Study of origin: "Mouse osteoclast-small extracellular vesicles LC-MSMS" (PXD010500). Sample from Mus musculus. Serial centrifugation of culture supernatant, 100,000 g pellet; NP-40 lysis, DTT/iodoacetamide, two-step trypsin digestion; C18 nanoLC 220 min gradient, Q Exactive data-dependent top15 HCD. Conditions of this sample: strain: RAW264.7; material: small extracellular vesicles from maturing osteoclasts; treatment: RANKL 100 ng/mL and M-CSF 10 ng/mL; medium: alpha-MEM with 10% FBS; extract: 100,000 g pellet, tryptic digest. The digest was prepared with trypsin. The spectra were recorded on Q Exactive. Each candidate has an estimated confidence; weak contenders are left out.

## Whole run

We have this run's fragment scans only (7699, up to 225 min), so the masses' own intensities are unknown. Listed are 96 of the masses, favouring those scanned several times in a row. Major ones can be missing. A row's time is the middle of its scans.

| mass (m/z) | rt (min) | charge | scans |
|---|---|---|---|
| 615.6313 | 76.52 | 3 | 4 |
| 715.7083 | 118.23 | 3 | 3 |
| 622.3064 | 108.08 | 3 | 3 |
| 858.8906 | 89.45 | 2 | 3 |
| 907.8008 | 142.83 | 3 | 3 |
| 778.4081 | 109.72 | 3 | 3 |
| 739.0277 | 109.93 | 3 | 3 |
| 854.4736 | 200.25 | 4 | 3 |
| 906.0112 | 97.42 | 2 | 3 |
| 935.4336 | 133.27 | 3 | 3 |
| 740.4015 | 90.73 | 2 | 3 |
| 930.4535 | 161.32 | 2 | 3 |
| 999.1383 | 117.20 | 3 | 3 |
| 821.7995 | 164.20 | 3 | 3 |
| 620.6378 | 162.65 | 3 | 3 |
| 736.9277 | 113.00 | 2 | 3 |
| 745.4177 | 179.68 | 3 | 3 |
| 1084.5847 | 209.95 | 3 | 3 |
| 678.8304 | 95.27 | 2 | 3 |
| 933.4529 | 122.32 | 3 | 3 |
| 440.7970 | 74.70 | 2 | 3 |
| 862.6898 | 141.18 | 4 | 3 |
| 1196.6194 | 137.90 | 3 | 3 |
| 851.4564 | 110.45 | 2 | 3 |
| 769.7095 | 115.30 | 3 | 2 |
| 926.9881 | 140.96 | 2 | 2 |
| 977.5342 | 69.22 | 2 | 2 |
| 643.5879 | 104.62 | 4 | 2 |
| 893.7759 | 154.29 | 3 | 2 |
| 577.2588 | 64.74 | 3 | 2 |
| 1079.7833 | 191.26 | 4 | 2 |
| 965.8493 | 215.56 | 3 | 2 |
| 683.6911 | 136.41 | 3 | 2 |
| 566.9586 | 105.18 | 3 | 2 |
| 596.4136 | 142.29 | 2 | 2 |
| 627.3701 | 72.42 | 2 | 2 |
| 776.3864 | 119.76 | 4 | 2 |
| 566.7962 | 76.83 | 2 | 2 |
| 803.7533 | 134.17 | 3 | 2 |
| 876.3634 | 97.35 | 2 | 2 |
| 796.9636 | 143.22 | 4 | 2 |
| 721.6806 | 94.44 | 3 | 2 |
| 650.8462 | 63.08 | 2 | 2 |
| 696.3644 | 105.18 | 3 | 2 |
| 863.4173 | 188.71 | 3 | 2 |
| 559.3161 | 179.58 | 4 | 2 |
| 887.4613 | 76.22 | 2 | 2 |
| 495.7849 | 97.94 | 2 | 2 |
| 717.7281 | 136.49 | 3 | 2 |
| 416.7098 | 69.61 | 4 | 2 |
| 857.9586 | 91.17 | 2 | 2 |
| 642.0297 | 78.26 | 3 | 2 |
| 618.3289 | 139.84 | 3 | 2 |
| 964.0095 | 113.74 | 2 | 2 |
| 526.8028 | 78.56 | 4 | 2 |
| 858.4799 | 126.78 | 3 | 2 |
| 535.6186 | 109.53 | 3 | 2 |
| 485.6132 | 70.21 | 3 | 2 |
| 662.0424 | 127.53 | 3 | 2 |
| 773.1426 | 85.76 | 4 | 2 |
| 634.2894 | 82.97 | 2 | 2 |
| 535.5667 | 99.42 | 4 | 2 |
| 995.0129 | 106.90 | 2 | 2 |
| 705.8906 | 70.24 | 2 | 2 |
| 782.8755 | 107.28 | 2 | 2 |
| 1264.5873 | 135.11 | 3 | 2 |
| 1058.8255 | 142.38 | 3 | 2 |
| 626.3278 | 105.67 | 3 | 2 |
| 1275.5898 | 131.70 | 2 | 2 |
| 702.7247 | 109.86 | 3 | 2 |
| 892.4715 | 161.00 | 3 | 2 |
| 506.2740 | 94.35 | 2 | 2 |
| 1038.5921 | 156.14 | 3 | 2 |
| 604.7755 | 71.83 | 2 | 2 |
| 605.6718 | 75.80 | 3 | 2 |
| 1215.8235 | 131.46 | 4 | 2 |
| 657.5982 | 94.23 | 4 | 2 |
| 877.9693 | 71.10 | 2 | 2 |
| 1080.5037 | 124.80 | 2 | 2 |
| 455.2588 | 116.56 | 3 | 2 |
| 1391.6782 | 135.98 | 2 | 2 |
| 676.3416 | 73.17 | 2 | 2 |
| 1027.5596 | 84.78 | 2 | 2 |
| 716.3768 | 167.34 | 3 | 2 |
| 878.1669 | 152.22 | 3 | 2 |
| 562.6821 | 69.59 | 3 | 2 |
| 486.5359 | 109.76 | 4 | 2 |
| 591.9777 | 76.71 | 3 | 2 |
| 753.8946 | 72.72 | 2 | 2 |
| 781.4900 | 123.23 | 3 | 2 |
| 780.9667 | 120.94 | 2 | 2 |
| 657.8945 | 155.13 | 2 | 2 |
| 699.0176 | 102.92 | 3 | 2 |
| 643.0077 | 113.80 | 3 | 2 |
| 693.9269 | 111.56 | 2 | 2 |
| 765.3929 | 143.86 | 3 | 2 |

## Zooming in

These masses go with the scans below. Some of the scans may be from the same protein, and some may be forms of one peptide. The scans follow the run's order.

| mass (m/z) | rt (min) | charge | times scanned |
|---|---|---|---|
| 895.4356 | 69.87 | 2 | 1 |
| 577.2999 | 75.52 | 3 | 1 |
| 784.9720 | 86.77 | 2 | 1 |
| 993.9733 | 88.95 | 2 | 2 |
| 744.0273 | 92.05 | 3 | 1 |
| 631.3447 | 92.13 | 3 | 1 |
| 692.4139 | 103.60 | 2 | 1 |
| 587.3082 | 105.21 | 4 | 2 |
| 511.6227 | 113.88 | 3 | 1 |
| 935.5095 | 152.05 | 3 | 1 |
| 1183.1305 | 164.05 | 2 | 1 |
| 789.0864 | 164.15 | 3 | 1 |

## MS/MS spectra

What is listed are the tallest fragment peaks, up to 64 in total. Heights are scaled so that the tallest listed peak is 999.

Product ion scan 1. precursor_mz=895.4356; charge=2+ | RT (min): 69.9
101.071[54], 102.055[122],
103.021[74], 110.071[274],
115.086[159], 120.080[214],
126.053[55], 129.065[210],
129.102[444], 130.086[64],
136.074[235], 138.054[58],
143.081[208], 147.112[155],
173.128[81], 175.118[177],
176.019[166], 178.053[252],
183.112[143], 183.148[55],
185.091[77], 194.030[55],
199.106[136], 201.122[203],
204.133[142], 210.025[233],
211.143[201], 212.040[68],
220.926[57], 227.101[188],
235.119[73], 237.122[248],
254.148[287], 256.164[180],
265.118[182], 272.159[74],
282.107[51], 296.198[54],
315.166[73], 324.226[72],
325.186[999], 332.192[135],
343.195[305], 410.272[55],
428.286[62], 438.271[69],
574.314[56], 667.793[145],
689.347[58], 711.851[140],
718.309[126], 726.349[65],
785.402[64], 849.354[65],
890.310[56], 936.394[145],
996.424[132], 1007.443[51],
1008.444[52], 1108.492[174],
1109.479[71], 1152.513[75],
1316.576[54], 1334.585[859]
Assigned peaks:
147.112	y1 +K
204.133	y2 +G
332.192	y3 +Q
574.314	y5 +EI
689.347	y6 +D
936.394	y8 +SC(+57.02)
1007.443	y9 +A
1108.492	y10 +T
1334.585	y12 +PE
667.793	y12++
143.081	b2 +AA
256.164	b3 +L
343.195	b4 +S
129.102	y1-H2O
130.086	y1-NH3
315.166	y3-NH3
1316.576	y12-H2O
325.186	b4-H2O
438.271	b5-H2O
115.086	a2
173.128	internal-LS-CO
183.112	internal-LS-H2O
183.148	internal-LP-CO
199.106	internal-PE-CO
201.122	internal-LS
211.143	internal-LP
227.101	internal-PE
254.148	internal-ALS-H2O
272.159	internal-ALS
101.071	immonium Q
102.055	immonium E
1008.444	y9 M+1
Peptide call: AALSLPETASC(+57.02)DEIQGK (0.99)
Source protein: DNA-directed RNA polymerase I subunit RPA1 (Polr1a, O35134)

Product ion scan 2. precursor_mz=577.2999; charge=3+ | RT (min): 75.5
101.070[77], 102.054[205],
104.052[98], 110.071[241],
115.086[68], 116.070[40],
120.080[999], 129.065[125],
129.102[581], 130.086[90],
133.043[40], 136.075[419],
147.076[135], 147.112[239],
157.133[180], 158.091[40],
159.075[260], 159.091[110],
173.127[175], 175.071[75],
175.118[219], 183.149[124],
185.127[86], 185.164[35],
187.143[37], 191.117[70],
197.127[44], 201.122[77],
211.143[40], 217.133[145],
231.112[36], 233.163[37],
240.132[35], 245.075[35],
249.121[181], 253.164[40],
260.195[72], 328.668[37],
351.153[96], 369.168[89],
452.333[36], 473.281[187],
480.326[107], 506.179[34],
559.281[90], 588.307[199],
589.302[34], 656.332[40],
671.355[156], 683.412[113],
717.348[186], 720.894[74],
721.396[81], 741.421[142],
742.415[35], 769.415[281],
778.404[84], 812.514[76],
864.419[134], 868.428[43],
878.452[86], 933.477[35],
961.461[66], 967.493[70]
Assigned peaks:
175.118	y1 +R
473.281	y4 +LNA
588.307	y5 +D
717.348	y6 +E
864.419	y7 +F
961.461	y8 +P
720.894	y12++
778.404	y13++ +D
175.071	b2 +SS
559.281	b5 +DIR
656.332	b6 +P
328.668	b6++
769.415	b7 +L
158.091	y1-NH3
147.076	a2
741.421	a7
480.326	internal-IRPL
102.054	immonium E
120.080	immonium F
721.396	y12++ M+1
Peptide call: SSDIRPLPFEDLNAR (0.99)
Source protein: Sprouty-related, EVH1 domain-containing protein 1 (Spred1, Q924S8)

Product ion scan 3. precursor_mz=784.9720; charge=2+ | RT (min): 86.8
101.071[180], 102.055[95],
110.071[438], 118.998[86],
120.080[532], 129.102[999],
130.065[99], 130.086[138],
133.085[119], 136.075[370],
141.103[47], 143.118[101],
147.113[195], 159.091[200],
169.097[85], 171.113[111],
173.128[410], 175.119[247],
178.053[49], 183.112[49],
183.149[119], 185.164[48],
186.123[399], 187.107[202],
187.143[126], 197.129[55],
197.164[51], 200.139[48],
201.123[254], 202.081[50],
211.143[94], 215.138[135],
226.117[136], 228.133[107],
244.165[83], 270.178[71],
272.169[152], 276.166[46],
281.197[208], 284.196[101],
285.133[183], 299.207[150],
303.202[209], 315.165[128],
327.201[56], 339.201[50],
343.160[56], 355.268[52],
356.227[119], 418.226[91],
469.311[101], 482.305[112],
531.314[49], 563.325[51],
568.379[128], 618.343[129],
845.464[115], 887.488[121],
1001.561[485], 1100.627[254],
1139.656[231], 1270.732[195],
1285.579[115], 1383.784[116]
Assigned peaks:
147.113	y1 +K
303.202	y3 +GV
418.226	y4 +D
531.314	y5 +L
618.343	y6 +S
845.464	y8 +NL
1001.561	y10 +GV
1100.627	y11 +V
1270.732	y13 +GL
186.123	b2 +GK
299.207	b3 +L
356.227	b4 +G
469.311	b5 +L
568.379	b6 +V
129.102	y1-H2O
130.086	y1-NH3
169.097	b2-NH3
281.197	b3-H2O
339.201	b4-NH3
270.178	internal-GLV
284.196	internal-LGL
315.165	internal-NLS
327.201	internal-VNL
Peptide call: GKLGLVGVNLSLDGVK (0.99)
Source protein: ATP-citrate synthase (Acly, Q91V92)

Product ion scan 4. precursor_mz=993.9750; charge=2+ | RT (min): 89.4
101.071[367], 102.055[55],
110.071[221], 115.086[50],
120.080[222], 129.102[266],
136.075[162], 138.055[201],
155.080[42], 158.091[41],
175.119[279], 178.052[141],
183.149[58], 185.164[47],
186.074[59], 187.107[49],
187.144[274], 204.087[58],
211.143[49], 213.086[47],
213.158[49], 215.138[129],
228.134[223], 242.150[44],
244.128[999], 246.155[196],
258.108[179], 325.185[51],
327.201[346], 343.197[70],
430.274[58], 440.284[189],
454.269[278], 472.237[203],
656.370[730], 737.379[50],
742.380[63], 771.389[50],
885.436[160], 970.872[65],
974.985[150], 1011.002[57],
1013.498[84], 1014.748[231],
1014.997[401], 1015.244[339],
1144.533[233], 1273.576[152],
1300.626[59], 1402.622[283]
Assigned peaks:
175.119	y1 +R
246.155	y2 +A
430.274	y4 +AI
656.370	y6 +PE
771.389	y7 +D
885.436	y8 +N
1013.498	y9 +Q
1144.533	y10 +M
1273.576	y11 +E
1402.622	y12 +E
215.138	b2 +TL
343.197	b3 +Q
472.237	b4 +E
158.091	y1-NH3
325.185	b3-H2O
187.144	a2
101.071	immonium Q
102.055	immonium E
Peptide call: TLQELEEMQNDPEAIAR (0.99)
Source protein: Vacuolar protein sorting-associated protein 37C (Vps37c, Q8R105)

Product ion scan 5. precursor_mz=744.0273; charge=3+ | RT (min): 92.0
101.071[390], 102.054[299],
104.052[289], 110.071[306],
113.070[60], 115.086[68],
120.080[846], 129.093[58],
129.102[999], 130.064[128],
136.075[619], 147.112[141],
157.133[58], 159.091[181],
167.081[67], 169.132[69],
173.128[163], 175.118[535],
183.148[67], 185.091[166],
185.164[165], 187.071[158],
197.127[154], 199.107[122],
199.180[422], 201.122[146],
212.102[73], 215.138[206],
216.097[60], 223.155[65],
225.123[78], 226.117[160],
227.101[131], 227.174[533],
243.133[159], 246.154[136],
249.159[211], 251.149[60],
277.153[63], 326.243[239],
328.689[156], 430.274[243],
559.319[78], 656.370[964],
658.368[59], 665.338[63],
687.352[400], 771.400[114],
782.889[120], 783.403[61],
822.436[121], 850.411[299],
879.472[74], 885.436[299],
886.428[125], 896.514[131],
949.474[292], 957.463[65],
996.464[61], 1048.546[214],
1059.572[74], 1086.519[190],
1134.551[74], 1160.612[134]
Relative to scan 4, this peptide measures about 243.12 Da heavier. Shared peaks include scan 4's y1, y2, y4, y6, y7 and y8.
Assigned peaks:
175.118	y1 +R
246.154	y2 +A
430.274	y4 +AI
559.319	y5 +E
656.370	y6 +P
328.689	y6++
771.400	y7 +D
885.436	y8 +N
1086.519	b9
996.464	y9-NH3
226.117	b2-H2O
227.101	b2-NH3
101.071	immonium Q
102.054	immonium E
104.052	immonium M
Peptide call: DKTLQELEEMQNDPEAIAR (0.90)
Source protein: Vacuolar protein sorting-associated protein 37C (Vps37c, Q8R105)

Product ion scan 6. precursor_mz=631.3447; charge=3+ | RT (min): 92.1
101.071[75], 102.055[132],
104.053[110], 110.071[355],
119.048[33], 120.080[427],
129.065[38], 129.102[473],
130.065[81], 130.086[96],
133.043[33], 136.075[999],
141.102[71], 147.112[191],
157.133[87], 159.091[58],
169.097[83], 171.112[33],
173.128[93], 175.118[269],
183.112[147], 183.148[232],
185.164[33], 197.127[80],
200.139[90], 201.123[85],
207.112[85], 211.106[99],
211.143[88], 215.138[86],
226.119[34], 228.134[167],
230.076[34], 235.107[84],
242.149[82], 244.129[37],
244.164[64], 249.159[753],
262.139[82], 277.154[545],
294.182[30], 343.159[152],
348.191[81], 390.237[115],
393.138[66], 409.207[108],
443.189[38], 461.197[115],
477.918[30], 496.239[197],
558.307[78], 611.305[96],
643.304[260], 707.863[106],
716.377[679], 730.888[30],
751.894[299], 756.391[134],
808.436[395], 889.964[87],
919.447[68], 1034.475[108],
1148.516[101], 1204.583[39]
Assigned peaks:
175.118	y1 +R
611.305	y10++
716.377	y12++ +PL
751.894	y13++ +A
808.436	y14++ +L
889.964	y15++ +Y
277.154	b2 +LY
390.237	b3 +L
558.307	y4-NH3
707.863	y12-NH3++
249.159	a2
141.102	internal-AP-CO
169.097	internal-AP
183.148	internal-PL-CO
197.127	internal-LT-H2O
200.139	internal-NL-CO
211.143	internal-PL
215.138	internal-LT
228.134	internal-NL
348.191	internal-YLA
120.080	immonium F
133.043	immonium C(cam)
136.075	immonium Y
Peptide call: LYLAPLTTC(+57.02)GNLPFRR (0.90)
Source protein: tRNA-dihydrouridine(47) synthase [NAD(P)(+)]-like (Dus3l, Q91XI1)

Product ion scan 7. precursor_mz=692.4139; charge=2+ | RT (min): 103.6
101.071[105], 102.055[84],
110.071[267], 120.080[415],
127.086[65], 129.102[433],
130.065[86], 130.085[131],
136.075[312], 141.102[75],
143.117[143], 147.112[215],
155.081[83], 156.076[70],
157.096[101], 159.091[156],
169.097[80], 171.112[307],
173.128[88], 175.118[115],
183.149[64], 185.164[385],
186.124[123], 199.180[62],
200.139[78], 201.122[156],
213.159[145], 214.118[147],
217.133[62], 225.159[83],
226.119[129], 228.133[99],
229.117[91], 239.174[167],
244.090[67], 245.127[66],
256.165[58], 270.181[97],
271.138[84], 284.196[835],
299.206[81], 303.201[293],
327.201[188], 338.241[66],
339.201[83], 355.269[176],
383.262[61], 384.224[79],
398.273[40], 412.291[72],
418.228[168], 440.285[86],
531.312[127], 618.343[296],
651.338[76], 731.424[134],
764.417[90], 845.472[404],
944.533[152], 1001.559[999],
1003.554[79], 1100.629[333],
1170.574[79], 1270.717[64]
Relative to scan 3, this peptide measures about 185.12 Da lighter. The peaks in common include that scan's y1, y3, y4, y5, y6, y8, y10 and y11. Shifted by that mass: that scan's b4 to 171.112 (b2 here), b5 to 284.196 (b3 here), b6 to 383.262 (b4 here).
Assigned peaks:
147.112	y1 +K
303.201	y3 +GV
418.228	y4 +D
531.312	y5 +L
618.343	y6 +S
731.424	y7 +L
845.472	y8 +N
944.533	y9 +V
1001.559	y10 +G
1100.629	y11 +V
171.112	b2 +LG
284.196	b3 +L
383.262	b4 +V
440.285	b5 +G
129.102	y1-H2O
130.085	y1-NH3
143.117	a2
355.269	a4
412.291	a5
157.096	internal-VG
173.128	internal-LS-CO
185.164	internal-LV-CO
186.124	internal-VN-CO
200.139	internal-NL-CO
201.122	internal-LS
213.159	internal-LV
214.118	internal-VN
228.133	internal-NL
229.117	internal-LD
256.165	internal-VGV
270.181	internal-GLV
271.138	internal-GVN
327.201	internal-VNL
384.224	internal-GVNL
Peptide call: LGLVGVNLSLDGVK (0.99)
Source protein: ATP-citrate synthase (Acly, Q91V92)

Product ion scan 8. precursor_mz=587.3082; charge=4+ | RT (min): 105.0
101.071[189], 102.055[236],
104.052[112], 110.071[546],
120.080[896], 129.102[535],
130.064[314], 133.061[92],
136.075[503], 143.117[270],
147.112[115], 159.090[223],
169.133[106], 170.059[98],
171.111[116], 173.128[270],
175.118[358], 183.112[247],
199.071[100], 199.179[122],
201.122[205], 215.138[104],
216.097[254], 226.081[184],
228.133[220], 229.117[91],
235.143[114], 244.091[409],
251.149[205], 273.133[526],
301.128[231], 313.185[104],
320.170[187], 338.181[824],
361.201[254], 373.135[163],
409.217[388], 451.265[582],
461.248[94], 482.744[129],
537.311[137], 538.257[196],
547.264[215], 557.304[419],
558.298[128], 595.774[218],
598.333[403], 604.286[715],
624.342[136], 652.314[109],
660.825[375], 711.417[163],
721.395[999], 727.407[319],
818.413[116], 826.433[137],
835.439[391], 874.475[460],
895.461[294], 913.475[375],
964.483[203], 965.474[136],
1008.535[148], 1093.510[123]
Assigned peaks:
175.118	y1 +R
409.217	y3 +AY
537.311	y4 +K
624.342	y5 +S
721.395	y6 +P
361.201	y6++
835.439	y7 +N
964.483	y8 +E
482.744	y8++
1093.510	y9 +E
547.264	y9++
604.286	y10++ +N
660.825	y11++ +L
201.122	b2 +SI
338.181	b3 +H
451.265	b4 +L
598.333	b5 +F
711.417	b6 +I
826.433	b7 +D
913.475	b8 +S
538.257	y9-H2O++
595.774	y10-NH3++
652.314	y11-NH3++
183.112	b2-H2O
320.170	b3-H2O
895.461	b8-H2O
1008.535	b9-H2O
173.128	a2
216.097	internal-NE-CO
226.081	internal-NE-H2O
228.133	internal-LN
229.117	internal-ID
244.091	internal-NE
251.149	internal-IH
313.185	internal-PSK
373.135	internal-NEE
102.055	immonium E
110.071	immonium H
120.080	immonium F
136.075	immonium Y
Peptide call: SIHLFIDSLLNEENPSKAYR (0.99)
Source protein: Lipoprotein lipase (Lpl, P11152)

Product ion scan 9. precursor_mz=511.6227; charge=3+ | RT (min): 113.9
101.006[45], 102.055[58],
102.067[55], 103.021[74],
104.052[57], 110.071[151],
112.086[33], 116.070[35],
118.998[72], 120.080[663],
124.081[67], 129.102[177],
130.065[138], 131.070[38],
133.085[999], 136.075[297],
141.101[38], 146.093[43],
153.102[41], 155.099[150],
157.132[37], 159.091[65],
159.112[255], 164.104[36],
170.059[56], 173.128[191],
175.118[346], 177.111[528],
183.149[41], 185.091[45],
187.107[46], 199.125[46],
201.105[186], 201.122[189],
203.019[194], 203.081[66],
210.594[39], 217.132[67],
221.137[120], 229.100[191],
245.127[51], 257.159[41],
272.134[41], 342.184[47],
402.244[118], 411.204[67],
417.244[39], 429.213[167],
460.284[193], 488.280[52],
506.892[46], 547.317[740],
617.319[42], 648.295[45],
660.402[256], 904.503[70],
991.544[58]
Assigned peaks:
175.118	y1 +R
460.284	y4 +SVV
547.317	y5 +S
660.402	y6 +I
991.544	y9 +SPF
201.122	b2 +IS
429.213	b4 +PM
257.159	y2-NH3
411.204	b4-H2O
173.128	a2
342.184	internal-PML
104.052	immonium M
112.086	immonium R-NH3
120.080	immonium F
Peptide call: ISPMLSPFISSVVR (0.99)
Source protein: BRISC and BRCA1-A complex member 2 (Babam2, Q8K3W0)

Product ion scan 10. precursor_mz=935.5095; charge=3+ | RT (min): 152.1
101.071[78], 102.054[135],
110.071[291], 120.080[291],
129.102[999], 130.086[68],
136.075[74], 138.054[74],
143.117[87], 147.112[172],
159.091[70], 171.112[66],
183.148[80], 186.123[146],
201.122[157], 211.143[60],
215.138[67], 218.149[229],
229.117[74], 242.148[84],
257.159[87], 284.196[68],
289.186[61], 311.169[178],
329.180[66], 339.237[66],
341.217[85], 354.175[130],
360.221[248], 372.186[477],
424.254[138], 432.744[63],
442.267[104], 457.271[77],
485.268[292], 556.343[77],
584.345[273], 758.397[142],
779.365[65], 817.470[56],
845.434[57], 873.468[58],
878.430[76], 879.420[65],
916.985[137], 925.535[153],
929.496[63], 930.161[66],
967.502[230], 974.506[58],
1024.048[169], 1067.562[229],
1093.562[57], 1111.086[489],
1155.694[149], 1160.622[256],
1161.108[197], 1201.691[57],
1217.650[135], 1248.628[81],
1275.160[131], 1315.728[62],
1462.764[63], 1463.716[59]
Assigned peaks:
147.112	y1 +K
218.149	y2 +A
289.186	y3 +A
360.221	y4 +A
1248.628	y13
1462.764	y15 +TI
873.468	y18++ +GLL
916.985	y19++ +S
967.502	y20++ +T
1024.048	y21++ +L
1067.562	y22++ +S
1111.086	y23++ +S
1160.622	y24++ +V
257.159	b3 +AGK
372.186	b4 +D
485.268	b5 +L
584.345	b6 +V
758.397	b8 +SS
129.102	y1-H2O
130.086	y1-NH3
201.122	y2-NH3
120.080	b3-H2O++
354.175	b4-H2O
101.071	a2
457.271	a5
556.343	a6
929.496	p-H2O+++
143.117	internal-GL-CO
171.112	internal-GL
186.123	internal-GK
215.138	internal-LT
229.117	internal-DL
242.148	internal-GAL
284.196	internal-GLL
Peptide call: AGKDLVSSLTSGLLTIGDRFGGALDAAAK (0.99)
Source protein: ATP-citrate synthase (Acly, Q91V92)

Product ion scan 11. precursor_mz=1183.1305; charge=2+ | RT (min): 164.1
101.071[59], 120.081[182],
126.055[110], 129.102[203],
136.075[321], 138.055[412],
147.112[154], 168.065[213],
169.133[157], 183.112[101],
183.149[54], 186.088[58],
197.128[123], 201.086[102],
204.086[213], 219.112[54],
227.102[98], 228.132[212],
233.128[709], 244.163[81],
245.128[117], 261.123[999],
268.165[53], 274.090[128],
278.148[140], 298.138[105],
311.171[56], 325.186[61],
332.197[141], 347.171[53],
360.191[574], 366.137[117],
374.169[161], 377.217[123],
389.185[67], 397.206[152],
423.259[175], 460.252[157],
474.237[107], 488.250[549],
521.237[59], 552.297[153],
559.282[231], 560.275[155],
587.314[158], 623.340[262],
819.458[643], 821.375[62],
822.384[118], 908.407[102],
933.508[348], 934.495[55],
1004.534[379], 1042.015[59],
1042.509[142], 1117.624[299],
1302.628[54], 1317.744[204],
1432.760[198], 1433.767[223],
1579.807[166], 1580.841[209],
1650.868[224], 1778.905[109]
Assigned peaks:
147.112	y1 +K
423.259	y3 +YL
552.297	y4 +E
623.340	y5 +A
819.458	y7 +PV
933.508	y8 +N
1004.534	y9 +A
1117.624	y10 +L
1317.744	y12 +SL
1579.807	y14 +FD
1650.868	y15 +A
1778.905	y16 +Q
228.132	b3 +GAV
325.186	b4 +P
488.250	b5 +Y
587.314	b6 +V
1432.760	b14
129.102	y1-H2O
101.071	a2
460.252	a5
268.165	internal-AVP
311.171	internal-NPV
347.171	internal-QAF
360.191	internal-VPY
397.206	internal-PVAE
559.282	internal-PYVQA
120.081	immonium F
136.075	immonium Y
1433.767	b14 M+1
Peptide call: GAVPYVQAFDSLLANPVAEYLK (0.99)
Source protein: Adenylyl cyclase-associated protein 1 (Cap1, P40124)

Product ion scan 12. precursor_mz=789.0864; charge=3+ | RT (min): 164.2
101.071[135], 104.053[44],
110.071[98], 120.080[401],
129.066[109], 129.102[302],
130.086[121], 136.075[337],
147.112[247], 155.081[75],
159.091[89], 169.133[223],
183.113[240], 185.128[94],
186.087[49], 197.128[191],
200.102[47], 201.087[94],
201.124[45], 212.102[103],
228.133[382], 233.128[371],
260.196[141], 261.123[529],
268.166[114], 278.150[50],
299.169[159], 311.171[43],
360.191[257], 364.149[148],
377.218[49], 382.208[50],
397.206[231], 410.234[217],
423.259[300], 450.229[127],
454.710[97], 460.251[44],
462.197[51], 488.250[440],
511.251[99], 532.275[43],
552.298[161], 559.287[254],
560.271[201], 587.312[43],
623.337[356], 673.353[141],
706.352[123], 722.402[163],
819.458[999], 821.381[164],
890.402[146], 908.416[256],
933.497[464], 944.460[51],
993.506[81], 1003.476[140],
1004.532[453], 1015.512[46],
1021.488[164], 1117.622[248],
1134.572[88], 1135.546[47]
Same neutral mass as scan 11, in a different charge state and at about the same time. The peaks in common include scan 11's b6, y1, y3, y4, y5, y7, y9 and y10.
Assigned peaks:
147.112	y1 +K
260.196	y2 +L
423.259	y3 +Y
552.298	y4 +E
623.337	y5 +A
722.402	y6 +V
819.458	y7 +P
410.234	y7++
1004.532	y9 +AN
1117.622	y10 +L
129.066	b2 +GA
228.133	b3 +V
488.250	b5 +PY
587.312	b6 +V
1135.546	b11
129.102	y1-H2O
130.086	y1-NH3
101.071	a2
460.251	a5
169.133	internal-VP-CO
183.113	internal-SL-H2O
185.128	internal-LA
186.087	internal-AN
197.128	internal-VP
200.102	internal-QA
201.087	internal-AE
201.124	internal-SL
212.102	internal-NP
233.128	internal-PY-CO
261.123	internal-PY
268.166	internal-AVP
299.169	internal-VQA
311.171	internal-NPV
360.191	internal-VPY
364.149	internal-AEY
382.208	internal-ANPV
397.206	internal-PVAE
462.197	internal-QAFD
559.287	internal-PYVQA
560.271	internal-PVAEY
673.353	internal-PVAEYL
706.352	internal-PYVQAF
120.080	immonium F
136.075	immonium Y
Peptide call: GAVPYVQAFDSLLANPVAEYLK (0.99)
Source protein: Adenylyl cyclase-associated protein 1 (Cap1, P40124)

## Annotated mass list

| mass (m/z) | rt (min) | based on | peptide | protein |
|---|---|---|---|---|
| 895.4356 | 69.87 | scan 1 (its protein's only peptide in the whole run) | AALSLPETASC(+57.02)DEIQGK | Polr1a (rests on one peptide) |
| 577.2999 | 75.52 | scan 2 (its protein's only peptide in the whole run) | SSDIRPLPFEDLNAR | Spred1 (rests on one peptide) |
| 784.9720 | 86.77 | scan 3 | GKLGLVGVNLSLDGVK | Acly |
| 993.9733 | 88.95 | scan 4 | TLQELEEMQNDPEAIAR | Vps37c |
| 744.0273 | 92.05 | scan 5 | DKTLQELEEMQNDPEAIAR | Vps37c |
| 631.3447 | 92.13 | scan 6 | LYLAPLTTC(+57.02)GNLPFRR | Dus3l |
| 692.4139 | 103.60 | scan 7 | LGLVGVNLSLDGVK | Acly |
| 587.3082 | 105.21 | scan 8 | SIHLFIDSLLNEENPSKAYR | Lpl |
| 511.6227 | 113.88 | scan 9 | ISPMLSPFISSVVR | Babam2 |
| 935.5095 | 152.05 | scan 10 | AGKDLVSSLTSGLLTIGDRFGGALDAAAK | Acly |
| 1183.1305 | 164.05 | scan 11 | GAVPYVQAFDSLLANPVAEYLK | Cap1 |
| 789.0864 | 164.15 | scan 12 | GAVPYVQAFDSLLANPVAEYLK | Cap1 |

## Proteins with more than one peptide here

- Scans 3, 7 and 10: 3 peptides of ATP-citrate synthase (Acly, Q91V92). These scans cover residues 67-82 and 906-934 of its 1091 residues.
- Scans 4 and 5: 2 peptides of Vacuolar protein sorting-associated protein 37C (Vps37c, Q8R105). These scans cover residues 6-24 of its 352 residues.